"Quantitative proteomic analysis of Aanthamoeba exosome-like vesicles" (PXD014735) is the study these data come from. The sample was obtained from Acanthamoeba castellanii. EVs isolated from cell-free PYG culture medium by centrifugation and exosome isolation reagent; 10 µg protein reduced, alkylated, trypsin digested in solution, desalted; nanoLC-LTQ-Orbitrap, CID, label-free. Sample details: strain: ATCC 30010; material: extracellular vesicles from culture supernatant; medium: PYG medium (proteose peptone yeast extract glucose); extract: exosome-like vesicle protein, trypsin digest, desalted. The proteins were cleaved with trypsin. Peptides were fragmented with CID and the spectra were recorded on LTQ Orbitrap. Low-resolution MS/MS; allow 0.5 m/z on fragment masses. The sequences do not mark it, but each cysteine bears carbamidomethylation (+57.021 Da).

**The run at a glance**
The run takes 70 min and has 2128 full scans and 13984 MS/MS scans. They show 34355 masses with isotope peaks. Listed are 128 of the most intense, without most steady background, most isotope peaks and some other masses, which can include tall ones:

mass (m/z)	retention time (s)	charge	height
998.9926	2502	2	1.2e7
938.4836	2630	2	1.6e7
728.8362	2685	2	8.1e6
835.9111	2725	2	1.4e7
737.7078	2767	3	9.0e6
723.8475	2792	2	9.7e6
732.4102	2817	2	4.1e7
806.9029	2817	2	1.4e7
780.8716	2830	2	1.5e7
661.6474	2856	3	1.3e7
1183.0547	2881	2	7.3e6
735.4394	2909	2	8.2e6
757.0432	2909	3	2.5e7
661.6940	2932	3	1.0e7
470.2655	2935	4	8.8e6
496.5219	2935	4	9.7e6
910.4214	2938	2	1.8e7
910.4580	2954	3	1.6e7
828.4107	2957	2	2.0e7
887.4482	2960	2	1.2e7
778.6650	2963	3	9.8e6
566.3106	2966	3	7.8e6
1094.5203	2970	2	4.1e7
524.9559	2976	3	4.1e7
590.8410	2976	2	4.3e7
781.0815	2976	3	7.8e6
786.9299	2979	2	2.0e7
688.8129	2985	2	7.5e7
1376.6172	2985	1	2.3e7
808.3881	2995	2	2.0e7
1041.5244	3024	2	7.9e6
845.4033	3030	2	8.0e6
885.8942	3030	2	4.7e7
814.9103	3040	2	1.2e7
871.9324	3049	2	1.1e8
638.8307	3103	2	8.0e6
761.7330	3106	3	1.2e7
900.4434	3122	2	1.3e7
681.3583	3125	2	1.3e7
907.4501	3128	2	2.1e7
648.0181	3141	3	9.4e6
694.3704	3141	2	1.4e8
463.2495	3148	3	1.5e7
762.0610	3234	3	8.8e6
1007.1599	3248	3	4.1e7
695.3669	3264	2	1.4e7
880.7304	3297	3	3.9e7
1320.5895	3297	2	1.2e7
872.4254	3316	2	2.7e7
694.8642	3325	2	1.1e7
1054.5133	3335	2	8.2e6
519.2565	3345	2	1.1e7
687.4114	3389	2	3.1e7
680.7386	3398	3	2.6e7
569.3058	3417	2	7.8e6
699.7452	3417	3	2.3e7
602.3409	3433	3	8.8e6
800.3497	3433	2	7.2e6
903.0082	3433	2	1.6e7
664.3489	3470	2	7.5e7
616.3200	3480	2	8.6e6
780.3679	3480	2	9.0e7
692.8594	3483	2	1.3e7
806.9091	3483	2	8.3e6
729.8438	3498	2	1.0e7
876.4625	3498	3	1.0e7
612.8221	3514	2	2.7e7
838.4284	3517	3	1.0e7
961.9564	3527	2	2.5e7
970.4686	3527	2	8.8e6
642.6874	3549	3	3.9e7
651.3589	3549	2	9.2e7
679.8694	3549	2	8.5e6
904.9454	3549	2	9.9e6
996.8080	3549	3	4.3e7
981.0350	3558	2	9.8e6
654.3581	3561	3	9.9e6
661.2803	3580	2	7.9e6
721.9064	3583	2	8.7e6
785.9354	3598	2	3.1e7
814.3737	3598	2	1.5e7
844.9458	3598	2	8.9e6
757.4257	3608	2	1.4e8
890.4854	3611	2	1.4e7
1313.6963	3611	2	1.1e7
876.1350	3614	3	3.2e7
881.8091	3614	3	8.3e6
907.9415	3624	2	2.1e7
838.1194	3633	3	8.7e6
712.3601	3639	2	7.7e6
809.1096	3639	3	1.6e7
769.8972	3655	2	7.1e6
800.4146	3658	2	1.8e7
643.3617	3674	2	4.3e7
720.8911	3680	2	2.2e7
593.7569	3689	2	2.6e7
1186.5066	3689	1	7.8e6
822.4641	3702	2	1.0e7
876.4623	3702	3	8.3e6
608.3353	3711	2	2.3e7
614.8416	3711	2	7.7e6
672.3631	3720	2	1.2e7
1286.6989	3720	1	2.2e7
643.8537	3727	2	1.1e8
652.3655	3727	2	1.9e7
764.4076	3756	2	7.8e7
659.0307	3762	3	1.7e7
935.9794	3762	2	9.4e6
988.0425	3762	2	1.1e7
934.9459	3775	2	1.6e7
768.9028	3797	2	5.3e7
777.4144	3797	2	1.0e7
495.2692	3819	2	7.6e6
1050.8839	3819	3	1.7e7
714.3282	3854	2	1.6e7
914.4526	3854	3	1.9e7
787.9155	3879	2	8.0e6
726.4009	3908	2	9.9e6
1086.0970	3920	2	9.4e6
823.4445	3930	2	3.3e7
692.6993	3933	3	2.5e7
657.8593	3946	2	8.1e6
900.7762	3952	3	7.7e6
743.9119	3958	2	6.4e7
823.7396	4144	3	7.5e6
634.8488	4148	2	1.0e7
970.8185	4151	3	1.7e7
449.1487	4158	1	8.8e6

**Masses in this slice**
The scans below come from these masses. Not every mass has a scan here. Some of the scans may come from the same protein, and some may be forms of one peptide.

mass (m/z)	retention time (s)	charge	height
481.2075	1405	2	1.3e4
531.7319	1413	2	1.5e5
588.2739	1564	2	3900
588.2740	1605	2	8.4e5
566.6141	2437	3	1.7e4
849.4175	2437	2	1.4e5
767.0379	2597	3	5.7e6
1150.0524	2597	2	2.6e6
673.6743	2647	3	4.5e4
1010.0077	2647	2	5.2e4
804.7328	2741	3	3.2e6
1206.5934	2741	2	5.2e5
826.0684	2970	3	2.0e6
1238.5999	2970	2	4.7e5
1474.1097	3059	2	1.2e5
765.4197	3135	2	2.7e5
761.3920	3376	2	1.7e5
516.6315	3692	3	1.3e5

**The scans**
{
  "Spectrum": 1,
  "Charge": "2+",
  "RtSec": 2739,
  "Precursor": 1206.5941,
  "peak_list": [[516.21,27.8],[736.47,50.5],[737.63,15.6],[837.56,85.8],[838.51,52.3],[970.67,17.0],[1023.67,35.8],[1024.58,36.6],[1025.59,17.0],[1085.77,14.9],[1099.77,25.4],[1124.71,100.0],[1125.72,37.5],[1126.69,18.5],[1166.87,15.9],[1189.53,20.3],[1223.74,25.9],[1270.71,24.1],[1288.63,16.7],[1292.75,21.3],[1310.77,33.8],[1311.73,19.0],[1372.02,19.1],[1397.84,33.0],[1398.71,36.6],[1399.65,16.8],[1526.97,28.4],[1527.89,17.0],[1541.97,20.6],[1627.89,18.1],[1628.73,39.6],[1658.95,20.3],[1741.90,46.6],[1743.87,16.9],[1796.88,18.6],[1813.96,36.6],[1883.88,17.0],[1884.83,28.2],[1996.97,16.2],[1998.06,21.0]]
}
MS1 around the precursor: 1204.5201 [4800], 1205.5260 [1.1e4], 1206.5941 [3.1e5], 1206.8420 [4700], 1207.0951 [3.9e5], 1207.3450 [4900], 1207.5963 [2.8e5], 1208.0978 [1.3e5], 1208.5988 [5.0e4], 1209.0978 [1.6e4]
Fragment assignments:
y4+ 516.21
y6+ 736.47
y7+ 837.56
y8+ 1023.67
y9+ 1124.71
y10+ 1223.74
y11+ 1310.77
y12+ 1397.84
y13+ 1526.97
y14+ 1627.89
y15+ 1741.90
y17+ 1883.88
y18+ 1996.97
y20++ 1099.77
b13+ 1288.63
y11-H2O+ 1292.75
b11-NH3+ 1085.77
b13-H2O+ 1270.71
b16-H2O+ 1658.95
y6+ iso1 737.63
y7+ iso1 838.51
y9+ iso1 1125.72
y11+ iso1 1311.73
y13+ iso1 1527.89
y18+ iso1 1998.06
ID: LTSNIAANTESSVTWTGYVQNR (confidence 99%)
Source protein: Uncharacterized protein (ACA1_045380, L8H297)

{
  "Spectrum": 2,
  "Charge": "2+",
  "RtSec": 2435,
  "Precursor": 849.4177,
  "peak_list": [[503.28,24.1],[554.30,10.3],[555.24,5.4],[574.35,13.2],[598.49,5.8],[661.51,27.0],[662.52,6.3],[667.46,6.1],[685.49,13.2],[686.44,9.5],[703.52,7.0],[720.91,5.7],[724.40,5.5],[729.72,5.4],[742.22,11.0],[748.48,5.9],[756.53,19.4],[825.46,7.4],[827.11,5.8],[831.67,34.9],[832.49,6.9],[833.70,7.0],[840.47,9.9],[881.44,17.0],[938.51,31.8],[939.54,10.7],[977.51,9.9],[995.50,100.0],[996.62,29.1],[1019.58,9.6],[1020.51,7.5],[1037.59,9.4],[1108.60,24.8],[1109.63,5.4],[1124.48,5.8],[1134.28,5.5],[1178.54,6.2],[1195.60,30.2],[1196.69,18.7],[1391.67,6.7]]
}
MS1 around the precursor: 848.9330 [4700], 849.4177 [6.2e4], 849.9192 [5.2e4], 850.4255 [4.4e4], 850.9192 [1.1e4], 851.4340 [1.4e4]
Fragment assignments:
y5+ 574.35
y6+ 661.51
y8+ 881.44
y9+ 938.51
y10+ 995.50
y11+ 1108.60
y12+ 1195.60
y12++ 598.49
y14++ 720.91
y15++ 756.53
b7+ 703.52
b11+ 1037.59
b12+ 1124.48
y10-H2O+ 977.51
b7-H2O+ 685.49
b11-H2O+ 1019.58
b15-H2O+ 1391.67
b5+ or y4+ 503.28
prec-H2O++ 840.47
y6+ iso1 662.52
y9+ iso1 939.54
y10+ iso1 996.62
y11+ iso1 1109.63
y12+ iso1 1196.69
ID: SVANMSLGGGYSATLNR (confidence 99%)
Source protein: Peptidase S8 and S53 subtilisin kexin sedolisin, putative (ACA1_222700, L8GS49)

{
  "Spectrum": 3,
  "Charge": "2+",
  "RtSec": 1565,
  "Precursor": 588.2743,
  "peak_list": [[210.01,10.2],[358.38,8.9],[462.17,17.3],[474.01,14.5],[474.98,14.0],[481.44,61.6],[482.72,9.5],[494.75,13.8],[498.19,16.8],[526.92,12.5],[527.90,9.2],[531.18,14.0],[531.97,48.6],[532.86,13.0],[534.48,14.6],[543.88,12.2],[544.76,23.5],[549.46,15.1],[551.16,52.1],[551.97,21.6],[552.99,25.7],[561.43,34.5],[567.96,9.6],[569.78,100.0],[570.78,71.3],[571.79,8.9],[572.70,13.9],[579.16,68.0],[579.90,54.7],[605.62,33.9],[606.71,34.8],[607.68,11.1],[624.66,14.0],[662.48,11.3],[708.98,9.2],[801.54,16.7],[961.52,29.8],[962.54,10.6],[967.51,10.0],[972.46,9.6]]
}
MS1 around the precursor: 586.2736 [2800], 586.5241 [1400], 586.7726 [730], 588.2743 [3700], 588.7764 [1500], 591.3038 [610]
Fragment assignments:
y5+ 551.16
y7+ 801.54
y8+ 961.52
y8++ 481.44
y9++ 531.97
b4+ 462.17
b8+ 972.46
prec-H2O++ 579.16
y5+ iso1 551.97
y8+ iso1 962.54
ID: LTCSYPSYGK (confidence 99%)
Source protein: Uncharacterized protein (ACA1_045380, L8H297)

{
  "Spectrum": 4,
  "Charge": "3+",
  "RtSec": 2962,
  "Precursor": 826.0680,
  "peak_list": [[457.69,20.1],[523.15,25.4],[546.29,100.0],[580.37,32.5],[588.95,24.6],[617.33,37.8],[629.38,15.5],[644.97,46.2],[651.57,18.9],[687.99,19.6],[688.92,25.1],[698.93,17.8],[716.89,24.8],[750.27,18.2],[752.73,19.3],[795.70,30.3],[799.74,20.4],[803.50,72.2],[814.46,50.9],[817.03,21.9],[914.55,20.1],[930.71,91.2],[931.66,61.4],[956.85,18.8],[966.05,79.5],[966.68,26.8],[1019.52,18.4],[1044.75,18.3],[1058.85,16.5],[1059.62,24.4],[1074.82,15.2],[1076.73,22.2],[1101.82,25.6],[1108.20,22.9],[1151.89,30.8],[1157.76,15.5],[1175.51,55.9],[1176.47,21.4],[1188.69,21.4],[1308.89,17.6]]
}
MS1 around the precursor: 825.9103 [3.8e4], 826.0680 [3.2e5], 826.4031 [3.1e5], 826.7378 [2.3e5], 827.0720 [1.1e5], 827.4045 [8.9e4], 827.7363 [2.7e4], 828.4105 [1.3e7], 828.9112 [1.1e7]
Fragment assignments:
y5+ 546.29
y6+ 617.33
y7+ 803.50
y9+ 1044.75
y9++ 523.15
y10+ 1101.82
y11+ 1188.69
y12++ 651.57
b11+ 1019.52
b12+ 1076.73
b13+ 1175.51
b14++ 644.97
b16++ 716.89
b19++ 930.71
b20++ 966.05
b24++ 1151.89
y8-NH3+ 914.55
b13+ iso1 1176.47
ID: VLDCGGSGTTAGVISGIQWAGENAR (confidence 99%)
Source protein: Peptidase S8 and S53 subtilisin kexin sedolisin, putative (ACA1_222700, L8GS49)

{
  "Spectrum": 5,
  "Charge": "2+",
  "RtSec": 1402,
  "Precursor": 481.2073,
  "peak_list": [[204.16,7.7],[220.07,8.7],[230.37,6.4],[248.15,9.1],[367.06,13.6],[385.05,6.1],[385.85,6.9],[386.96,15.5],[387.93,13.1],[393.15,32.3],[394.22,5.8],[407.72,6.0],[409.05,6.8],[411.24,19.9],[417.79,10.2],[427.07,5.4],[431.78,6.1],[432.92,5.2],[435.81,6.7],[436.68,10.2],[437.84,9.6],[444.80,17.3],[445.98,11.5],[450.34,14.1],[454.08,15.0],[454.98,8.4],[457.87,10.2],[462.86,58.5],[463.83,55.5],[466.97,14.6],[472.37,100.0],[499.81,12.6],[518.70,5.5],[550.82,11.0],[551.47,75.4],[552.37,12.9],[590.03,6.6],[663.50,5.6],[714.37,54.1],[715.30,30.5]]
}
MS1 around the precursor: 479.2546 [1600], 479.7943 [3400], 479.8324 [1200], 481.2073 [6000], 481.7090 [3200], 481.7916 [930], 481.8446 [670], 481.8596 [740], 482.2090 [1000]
Fragment assignments:
y2+ 204.16
y3+ 367.06
y4+ 454.08
y5+ 551.47
y6+ 714.37
b2+ 248.15
b3+ 411.24
b3-H2O+ 393.15
a2+ 220.07
prec-H2O++ 472.37
b3-H2O+ iso1 394.22
y5+ iso1 552.37
y6+ iso1 715.30
ID: CSYPSYGK (confidence 99%)
Source protein: Uncharacterized protein (ACA1_045380, L8H297)

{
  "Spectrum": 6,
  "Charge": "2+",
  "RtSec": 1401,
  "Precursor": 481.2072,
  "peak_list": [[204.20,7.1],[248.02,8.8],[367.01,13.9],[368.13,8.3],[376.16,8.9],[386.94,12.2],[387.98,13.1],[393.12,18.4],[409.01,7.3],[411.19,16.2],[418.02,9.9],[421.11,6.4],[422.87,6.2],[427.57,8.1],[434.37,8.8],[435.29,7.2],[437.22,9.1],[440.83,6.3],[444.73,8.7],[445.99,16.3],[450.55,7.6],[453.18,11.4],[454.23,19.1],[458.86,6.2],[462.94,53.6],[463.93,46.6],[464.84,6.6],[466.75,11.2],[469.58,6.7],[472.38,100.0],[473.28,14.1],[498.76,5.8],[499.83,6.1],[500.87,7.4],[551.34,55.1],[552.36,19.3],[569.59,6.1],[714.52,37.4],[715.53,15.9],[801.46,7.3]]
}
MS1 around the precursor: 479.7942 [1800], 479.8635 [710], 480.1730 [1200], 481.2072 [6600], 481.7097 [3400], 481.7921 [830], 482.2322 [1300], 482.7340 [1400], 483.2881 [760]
Same precursor as scan 5 and at about the same time. Shared peaks include that scan's b2+, b3+, y2+, y3+, y4+, y5+ and y6+.
Fragment assignments:
y2+ 204.20
y3+ 367.01
y4+ 454.23
y5+ 551.34
y6+ 714.52
y7+ 801.46
b2+ 248.02
b3+ 411.19
y4-NH3+ 437.22
b3-H2O+ 393.12
prec-H2O++ 472.38
y5+ iso1 552.36
y6+ iso1 715.53
ID: CSYPSYGK (confidence 99%)
Source protein: Uncharacterized protein (ACA1_045380, L8H297)

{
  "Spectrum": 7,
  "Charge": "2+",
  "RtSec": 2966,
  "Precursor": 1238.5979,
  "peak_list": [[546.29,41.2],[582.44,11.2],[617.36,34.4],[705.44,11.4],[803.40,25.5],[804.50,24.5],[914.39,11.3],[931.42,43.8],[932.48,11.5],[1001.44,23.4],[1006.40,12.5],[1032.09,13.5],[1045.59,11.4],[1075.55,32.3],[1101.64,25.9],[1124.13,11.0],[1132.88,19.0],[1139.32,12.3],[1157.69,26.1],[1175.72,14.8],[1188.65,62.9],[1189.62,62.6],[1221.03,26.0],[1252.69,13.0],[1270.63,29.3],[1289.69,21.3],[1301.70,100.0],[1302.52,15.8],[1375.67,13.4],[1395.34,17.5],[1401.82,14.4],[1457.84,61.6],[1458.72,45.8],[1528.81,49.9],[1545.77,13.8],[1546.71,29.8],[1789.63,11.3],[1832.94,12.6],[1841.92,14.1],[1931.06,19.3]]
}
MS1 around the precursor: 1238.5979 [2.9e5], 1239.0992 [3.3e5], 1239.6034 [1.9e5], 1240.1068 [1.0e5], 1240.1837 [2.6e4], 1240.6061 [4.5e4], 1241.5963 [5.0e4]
The same neutral mass as scan 4, at another charge and at about the same time. Recurring here: scan 4's b13+, y5+, y6+, y7+, y10+ and y11+.
Fragment assignments:
y5+ 546.29
y6+ 617.36
y7+ 803.40
y8+ 931.42
y10+ 1101.64
y11+ 1188.65
y12+ 1301.70
y14+ 1457.84
y15+ 1528.81
y23++ 1132.88
b13+ 1175.72
b15+ 1375.67
b17+ 1545.77
b20+ 1931.06
y8-NH3+ 914.39
b11-H2O+ 1001.44
b13-H2O+ 1157.69
b14-H2O+ 1270.63
b19-H2O+ 1841.92
y8+ iso1 932.48
y12+ iso1 1302.52
y14+ iso1 1458.72
ID: VLDCGGSGTTAGVISGIQWAGENAR (confidence 90%)
Source protein: Peptidase S8 and S53 subtilisin kexin sedolisin, putative (ACA1_222700, L8GS49)

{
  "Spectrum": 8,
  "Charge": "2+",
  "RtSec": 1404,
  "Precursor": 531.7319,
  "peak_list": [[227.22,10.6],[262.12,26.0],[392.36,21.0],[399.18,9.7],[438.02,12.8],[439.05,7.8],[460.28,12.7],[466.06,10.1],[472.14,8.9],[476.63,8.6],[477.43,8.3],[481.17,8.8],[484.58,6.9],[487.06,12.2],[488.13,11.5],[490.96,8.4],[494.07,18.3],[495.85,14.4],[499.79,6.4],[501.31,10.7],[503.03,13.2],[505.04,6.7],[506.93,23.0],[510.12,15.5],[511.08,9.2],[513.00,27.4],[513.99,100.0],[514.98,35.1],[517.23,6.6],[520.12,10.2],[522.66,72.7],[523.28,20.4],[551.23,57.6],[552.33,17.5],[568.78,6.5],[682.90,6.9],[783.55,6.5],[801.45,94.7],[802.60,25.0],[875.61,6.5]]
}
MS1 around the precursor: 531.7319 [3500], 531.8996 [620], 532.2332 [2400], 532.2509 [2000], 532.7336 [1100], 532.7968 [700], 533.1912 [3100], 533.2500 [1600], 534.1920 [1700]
Against scan 3, this peptide measures about 113.08 Da lighter. Shared peaks include scan 3's y5+, y7+ and y8++.
Fragment assignments:
y5+ 551.23
y7+ 801.45
y8++ 481.17
b2+ 262.12
y7-H2O+ 783.55
b4-H2O+ 494.07
prec-H2O++ 522.66
y5+ iso1 552.33
y7+ iso1 802.60
ID: TCSYPSYGK (confidence 98%)
Source protein: Uncharacterized protein (ACA1_045380, L8H297)

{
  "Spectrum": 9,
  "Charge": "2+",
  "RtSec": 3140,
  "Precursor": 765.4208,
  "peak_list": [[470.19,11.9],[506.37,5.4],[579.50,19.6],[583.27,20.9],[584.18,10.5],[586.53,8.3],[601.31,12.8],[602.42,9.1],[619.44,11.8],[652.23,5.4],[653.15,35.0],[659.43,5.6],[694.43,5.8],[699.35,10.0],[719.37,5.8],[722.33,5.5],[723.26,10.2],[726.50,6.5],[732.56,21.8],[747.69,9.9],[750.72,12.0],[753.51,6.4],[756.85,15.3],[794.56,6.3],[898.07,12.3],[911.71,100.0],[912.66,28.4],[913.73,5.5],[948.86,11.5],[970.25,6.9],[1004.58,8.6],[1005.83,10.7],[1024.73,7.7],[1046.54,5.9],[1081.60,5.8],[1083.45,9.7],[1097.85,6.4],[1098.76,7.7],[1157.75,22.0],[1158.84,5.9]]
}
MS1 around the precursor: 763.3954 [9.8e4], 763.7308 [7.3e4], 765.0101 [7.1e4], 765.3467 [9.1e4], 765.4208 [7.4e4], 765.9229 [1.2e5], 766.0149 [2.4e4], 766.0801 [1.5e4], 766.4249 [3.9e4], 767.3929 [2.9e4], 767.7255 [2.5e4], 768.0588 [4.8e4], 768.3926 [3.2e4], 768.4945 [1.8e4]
Fragment assignments:
y6+ 586.53
y9+ 911.71
y10+ 1024.73
b4+ 506.37
b5+ 619.44
b5-H2O+ 601.31
b6-NH3+ 699.35
prec-H2O++ 756.85
y9+ iso1 912.66
ID: EQFTIPEVGVALAR (confidence 45%)
Source protein: BioY protein, putative (ACA1_279090, L8H6R5), if the peptide is right

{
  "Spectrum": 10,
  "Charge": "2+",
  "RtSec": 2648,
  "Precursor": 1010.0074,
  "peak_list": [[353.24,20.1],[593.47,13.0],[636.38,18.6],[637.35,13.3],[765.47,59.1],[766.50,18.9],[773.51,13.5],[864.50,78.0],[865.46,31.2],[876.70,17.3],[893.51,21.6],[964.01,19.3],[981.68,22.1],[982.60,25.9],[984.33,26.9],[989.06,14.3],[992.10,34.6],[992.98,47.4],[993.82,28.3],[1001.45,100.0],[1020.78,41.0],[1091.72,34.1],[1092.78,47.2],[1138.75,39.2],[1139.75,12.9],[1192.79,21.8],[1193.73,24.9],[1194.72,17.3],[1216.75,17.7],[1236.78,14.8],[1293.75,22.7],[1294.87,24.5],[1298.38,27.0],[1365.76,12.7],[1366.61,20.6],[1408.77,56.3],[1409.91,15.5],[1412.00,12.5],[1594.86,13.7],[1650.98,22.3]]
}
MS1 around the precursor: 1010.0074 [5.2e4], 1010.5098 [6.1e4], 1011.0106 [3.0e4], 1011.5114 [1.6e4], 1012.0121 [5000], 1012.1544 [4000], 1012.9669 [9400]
Fragment assignments:
y5+ 636.38
y6+ 765.47
y7+ 864.50
y9+ 1020.78
y10+ 1091.72
y11+ 1192.79
y12+ 1293.75
y13+ 1408.77
b3-NH3+ 353.24
b5-H2O+ 593.47
b9-H2O+ 981.68
b9-NH3+ 982.60
b12-H2O+ 1236.78
b13-H2O+ 1365.76
b15-NH3+ 1594.86
prec-H2O++ 1001.45
y6+ iso1 766.50
y7+ iso1 865.46
y13+ iso1 1409.91
ID: QQILQDTTAGVVELDCTK (confidence 90%)
Source protein: Peptidase S8 and S53 subtilisin kexin sedolisin, putative (ACA1_222700, L8GS49)

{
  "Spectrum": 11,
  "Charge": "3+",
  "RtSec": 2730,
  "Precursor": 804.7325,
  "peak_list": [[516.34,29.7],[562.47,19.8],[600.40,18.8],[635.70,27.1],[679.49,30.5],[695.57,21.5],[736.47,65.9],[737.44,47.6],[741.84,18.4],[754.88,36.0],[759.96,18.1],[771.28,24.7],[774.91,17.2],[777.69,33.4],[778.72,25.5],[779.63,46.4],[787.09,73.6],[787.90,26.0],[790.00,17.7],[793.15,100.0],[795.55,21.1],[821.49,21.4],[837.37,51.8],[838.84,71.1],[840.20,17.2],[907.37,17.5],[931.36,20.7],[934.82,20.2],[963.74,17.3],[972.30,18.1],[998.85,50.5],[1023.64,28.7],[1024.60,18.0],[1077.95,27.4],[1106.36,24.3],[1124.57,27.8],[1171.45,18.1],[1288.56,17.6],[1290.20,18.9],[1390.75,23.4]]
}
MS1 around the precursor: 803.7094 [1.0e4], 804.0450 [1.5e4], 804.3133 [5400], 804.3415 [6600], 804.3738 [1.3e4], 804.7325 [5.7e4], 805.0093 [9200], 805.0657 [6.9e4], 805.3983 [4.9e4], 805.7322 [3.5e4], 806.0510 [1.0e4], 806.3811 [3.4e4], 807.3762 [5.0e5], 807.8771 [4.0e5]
Same neutral mass as scan 1, at another charge and at about the same time. Recurring here: that scan's b13+, y4+, y6+, y7+, y8+ and y9+.
Fragment assignments:
y4+ 516.34
y5+ 679.49
y6+ 736.47
y7+ 837.37
y8+ 1023.64
y9+ 1124.57
y16++ 907.37
b6+ 600.40
b13+ 1288.56
b14++ 695.57
b16++ 838.84
b19++ 998.85
b15-H2O++ 779.63
y8+ iso1 1024.60
ID: LTSNIAANTESSVTWTGYVQNR (confidence 90%)
Source protein: Uncharacterized protein (ACA1_045380, L8H297)

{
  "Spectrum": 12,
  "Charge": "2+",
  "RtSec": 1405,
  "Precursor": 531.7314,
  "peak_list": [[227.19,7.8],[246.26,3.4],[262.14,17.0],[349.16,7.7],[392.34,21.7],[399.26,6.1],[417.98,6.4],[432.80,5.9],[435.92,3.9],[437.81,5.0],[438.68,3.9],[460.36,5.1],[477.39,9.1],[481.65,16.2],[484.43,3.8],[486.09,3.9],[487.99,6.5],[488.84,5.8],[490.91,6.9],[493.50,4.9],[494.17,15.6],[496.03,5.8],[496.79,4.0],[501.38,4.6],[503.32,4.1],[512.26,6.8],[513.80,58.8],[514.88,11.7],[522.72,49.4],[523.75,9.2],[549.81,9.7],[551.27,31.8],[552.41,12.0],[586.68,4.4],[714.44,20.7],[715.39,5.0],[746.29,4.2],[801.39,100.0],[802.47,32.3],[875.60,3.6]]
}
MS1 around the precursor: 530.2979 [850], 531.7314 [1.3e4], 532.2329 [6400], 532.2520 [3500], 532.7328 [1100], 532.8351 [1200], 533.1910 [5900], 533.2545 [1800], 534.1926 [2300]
Same precursor as scan 8 and at about the same time. Shared peaks include that scan's b2+, y5+, y7+ and y8++.
Fragment assignments:
y5+ 551.27
y6+ 714.44
y7+ 801.39
y8++ 481.65
b2+ 262.14
b3+ 349.16
b4+ 512.26
y7-H2O++ 392.34
b4-H2O+ 494.17
prec-H2O++ 522.72
y5+ iso1 552.41
y6+ iso1 715.39
y7+ iso1 802.47
ID: TCSYPSYGK (confidence 99%)
Source protein: Uncharacterized protein (ACA1_045380, L8H297)

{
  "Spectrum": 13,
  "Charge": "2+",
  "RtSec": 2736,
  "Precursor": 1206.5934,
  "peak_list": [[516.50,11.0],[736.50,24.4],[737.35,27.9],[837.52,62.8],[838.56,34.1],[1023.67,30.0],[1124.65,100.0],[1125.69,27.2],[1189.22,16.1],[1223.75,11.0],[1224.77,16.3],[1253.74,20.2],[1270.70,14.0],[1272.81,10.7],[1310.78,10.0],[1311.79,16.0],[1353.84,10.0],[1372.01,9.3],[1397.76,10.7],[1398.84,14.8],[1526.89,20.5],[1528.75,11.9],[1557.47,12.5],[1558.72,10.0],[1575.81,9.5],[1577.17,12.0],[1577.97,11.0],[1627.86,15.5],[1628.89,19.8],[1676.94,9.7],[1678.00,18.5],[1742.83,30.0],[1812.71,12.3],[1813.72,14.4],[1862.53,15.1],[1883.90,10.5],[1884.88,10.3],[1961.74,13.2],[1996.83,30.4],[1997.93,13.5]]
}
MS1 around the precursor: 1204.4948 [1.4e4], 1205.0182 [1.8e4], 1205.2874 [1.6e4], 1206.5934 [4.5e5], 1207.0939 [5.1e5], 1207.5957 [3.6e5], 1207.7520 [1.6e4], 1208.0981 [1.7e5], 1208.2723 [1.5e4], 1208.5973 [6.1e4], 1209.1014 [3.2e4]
Same precursor as scan 1 and at about the same time. Recurring here: scan 1's y9+, y10+, y11+, y12+, y13+, y14+, y17+ and y18+.
Fragment assignments:
y4+ 516.50
y6+ 736.50
y7+ 837.52
y8+ 1023.67
y9+ 1124.65
y10+ 1223.75
y11+ 1310.78
y12+ 1397.76
y13+ 1526.89
y14+ 1627.86
y16+ 1812.71
y17+ 1883.90
y18+ 1996.83
b15+ 1575.81
b16+ 1676.94
b13-H2O+ 1270.70
b15-NH3+ 1558.72
y7+ iso1 838.56
y9+ iso1 1125.69
y16+ iso1 1813.72
y17+ iso1 1884.88
y18+ iso1 1997.93
ID: LTSNIAANTESSVTWTGYVQNR (confidence 99%)
Source protein: Uncharacterized protein (ACA1_045380, L8H297)

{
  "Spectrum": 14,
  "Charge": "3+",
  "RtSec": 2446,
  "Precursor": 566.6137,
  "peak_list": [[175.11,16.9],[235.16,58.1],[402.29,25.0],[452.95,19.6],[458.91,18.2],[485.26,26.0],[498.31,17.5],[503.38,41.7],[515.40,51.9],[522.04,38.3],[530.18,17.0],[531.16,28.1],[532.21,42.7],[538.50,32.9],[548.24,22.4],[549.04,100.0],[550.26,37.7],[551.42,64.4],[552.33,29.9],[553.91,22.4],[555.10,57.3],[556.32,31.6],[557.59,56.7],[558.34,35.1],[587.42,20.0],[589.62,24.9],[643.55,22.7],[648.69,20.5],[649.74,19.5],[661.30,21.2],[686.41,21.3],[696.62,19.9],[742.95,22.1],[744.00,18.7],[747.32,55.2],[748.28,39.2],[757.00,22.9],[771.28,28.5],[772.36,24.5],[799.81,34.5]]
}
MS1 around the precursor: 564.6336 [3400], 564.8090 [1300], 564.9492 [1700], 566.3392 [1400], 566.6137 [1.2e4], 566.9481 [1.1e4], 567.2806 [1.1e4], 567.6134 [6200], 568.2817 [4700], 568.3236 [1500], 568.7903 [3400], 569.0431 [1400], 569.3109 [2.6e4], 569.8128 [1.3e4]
Fragment assignments:
y1+ 175.11
y3+ 402.29
y4+ 503.38
y6+ 661.30
y10++ 498.31
y11++ 555.10
b7-NH3+ 686.41
b12-H2O++ 553.91
b15-H2O++ 696.62
b5-H2O+ or y4-H2O+ 485.26
b13-H2O++ or y12-H2O++ 589.62
ID: SVANMSLGGGYSATLNR (confidence 90%)
Source protein: Peptidase S8 and S53 subtilisin kexin sedolisin, putative (ACA1_222700, L8GS49)

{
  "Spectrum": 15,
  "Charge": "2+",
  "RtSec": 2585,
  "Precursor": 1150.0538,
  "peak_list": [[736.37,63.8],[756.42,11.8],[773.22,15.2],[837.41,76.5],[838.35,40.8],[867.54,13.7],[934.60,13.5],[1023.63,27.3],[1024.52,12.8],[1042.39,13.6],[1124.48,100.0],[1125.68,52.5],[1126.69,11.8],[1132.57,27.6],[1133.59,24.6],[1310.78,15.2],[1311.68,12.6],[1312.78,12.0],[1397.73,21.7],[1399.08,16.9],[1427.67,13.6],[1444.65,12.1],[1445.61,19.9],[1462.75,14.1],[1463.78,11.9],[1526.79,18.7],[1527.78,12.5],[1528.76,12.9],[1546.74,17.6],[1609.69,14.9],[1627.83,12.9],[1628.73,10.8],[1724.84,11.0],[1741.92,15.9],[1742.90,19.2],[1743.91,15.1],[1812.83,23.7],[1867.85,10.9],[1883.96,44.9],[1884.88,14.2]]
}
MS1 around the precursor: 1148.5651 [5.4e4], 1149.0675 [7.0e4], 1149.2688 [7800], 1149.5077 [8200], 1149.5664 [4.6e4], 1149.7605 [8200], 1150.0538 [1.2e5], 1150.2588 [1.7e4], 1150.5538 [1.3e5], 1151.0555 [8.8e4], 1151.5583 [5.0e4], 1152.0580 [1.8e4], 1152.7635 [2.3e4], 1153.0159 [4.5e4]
Compared with scan 13, this peptide measures about 113.08 Da lighter. The peaks in common include that scan's y8+, y9+, y11+, y12+, y13+, y14+, y16+ and y17+. Shifted by that mass: that scan's b15+ to 1462.75 (b14+ here).
Fragment assignments:
y6+ 736.37
y7+ 837.41
y8+ 1023.63
y9+ 1124.48
y11+ 1310.78
y12+ 1397.73
y13+ 1526.79
y14+ 1627.83
y15+ 1741.92
y16+ 1812.83
y17+ 1883.96
b8+ 773.22
b14+ 1462.75
y15-NH3+ 1724.84
b8-NH3+ 756.42
b14-H2O+ 1444.65
b14-NH3+ 1445.61
b15-NH3+ 1546.74
y7+ iso1 838.35
y8+ iso1 1024.52
y11+ iso1 1311.68
b14+ iso1 1463.78
y13+ iso1 1527.78
y14+ iso1 1628.73
y15+ iso1 1742.90
y17+ iso1 1884.88
ID: TSNIAANTESSVTWTGYVQNR (confidence 99%)
Source protein: Uncharacterized protein (ACA1_045380, L8H297)

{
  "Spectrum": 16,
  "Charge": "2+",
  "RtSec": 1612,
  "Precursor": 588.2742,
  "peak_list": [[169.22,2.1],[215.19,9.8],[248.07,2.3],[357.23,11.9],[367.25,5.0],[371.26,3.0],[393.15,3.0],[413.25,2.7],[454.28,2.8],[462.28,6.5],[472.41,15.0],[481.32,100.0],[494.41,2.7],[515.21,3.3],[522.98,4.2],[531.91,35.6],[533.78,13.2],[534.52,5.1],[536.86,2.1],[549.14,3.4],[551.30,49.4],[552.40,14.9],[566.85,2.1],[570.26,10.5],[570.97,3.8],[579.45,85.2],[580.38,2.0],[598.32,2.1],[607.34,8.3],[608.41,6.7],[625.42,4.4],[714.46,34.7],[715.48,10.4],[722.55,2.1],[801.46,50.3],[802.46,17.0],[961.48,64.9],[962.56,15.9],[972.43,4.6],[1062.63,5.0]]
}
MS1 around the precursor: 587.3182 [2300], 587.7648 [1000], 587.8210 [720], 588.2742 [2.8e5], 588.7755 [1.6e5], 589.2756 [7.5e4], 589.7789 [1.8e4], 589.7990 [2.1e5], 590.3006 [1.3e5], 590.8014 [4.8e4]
The same precursor as scan 3. Shared peaks include that scan's b4+, b8+, y5+, y7+, y8+, y8++ and y9++.
Fragment assignments:
y3+ 367.25
y4+ 454.28
y5+ 551.30
y6+ 714.46
y7+ 801.46
y8+ 961.48
y8++ 481.32
y9+ 1062.63
y9++ 531.91
b2+ 215.19
b4+ 462.28
b5+ 625.42
b6+ 722.55
b8+ 972.43
y8-H2O++ 472.41
b3-H2O+ 357.23
b5-H2O+ 607.34
prec-H2O++ 579.45
y5+ iso1 552.40
y6+ iso1 715.48
y7+ iso1 802.46
y8+ iso1 962.56
ID: LTCSYPSYGK (confidence 99%)
Source protein: Uncharacterized protein (ACA1_045380, L8H297)

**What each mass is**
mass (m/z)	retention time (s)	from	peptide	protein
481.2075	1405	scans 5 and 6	CSYPSYGK	Uncharacterized protein (L8H297)
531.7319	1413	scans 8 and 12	TCSYPSYGK	Uncharacterized protein (L8H297)
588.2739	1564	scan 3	LTCSYPSYGK	Uncharacterized protein (L8H297)
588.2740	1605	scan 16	LTCSYPSYGK	Uncharacterized protein (L8H297)
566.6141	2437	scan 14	SVANMSLGGGYSATLNR	Peptidase S8 and S53 subtilisin kexin sedolisin, putative (L8GS49)
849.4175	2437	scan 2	SVANMSLGGGYSATLNR	Peptidase S8 and S53 subtilisin kexin sedolisin, putative (L8GS49)
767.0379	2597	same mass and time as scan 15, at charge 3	TSNIAANTESSVTWTGYVQNR	Uncharacterized protein (L8H297)
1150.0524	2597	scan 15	TSNIAANTESSVTWTGYVQNR	Uncharacterized protein (L8H297)
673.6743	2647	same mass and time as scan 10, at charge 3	QQILQDTTAGVVELDCTK	Peptidase S8 and S53 subtilisin kexin sedolisin, putative (L8GS49)
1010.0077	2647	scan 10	QQILQDTTAGVVELDCTK	Peptidase S8 and S53 subtilisin kexin sedolisin, putative (L8GS49)
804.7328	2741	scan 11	LTSNIAANTESSVTWTGYVQNR	Uncharacterized protein (L8H297)
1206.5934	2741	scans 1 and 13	LTSNIAANTESSVTWTGYVQNR	Uncharacterized protein (L8H297)
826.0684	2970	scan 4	VLDCGGSGTTAGVISGIQWAGENAR	Peptidase S8 and S53 subtilisin kexin sedolisin, putative (L8GS49)
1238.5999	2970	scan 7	VLDCGGSGTTAGVISGIQWAGENAR	Peptidase S8 and S53 subtilisin kexin sedolisin, putative (L8GS49)
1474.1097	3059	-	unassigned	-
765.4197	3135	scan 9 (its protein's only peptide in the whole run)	EQFTIPEVGVALAR (only a guess)	BioY protein, putative (L8H6R5), if the peptide is right (rests on one peptide)
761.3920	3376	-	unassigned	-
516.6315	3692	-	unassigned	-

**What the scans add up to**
- Scans 1, 3, 5, 6, 8, 11, 12, 13, 15 and 16: 5 peptides of Uncharacterized protein (ACA1_045380, L8H297). These scans cover residues 24-33 and 52-73 of its 533 residues.
- Scans 2, 4, 7, 10 and 14: 3 peptides of Peptidase S8 and S53 subtilisin kexin sedolisin, putative (ACA1_222700, L8GS49). These scans cover residues 219-243, 249-265 and 380-397 of its 413 residues.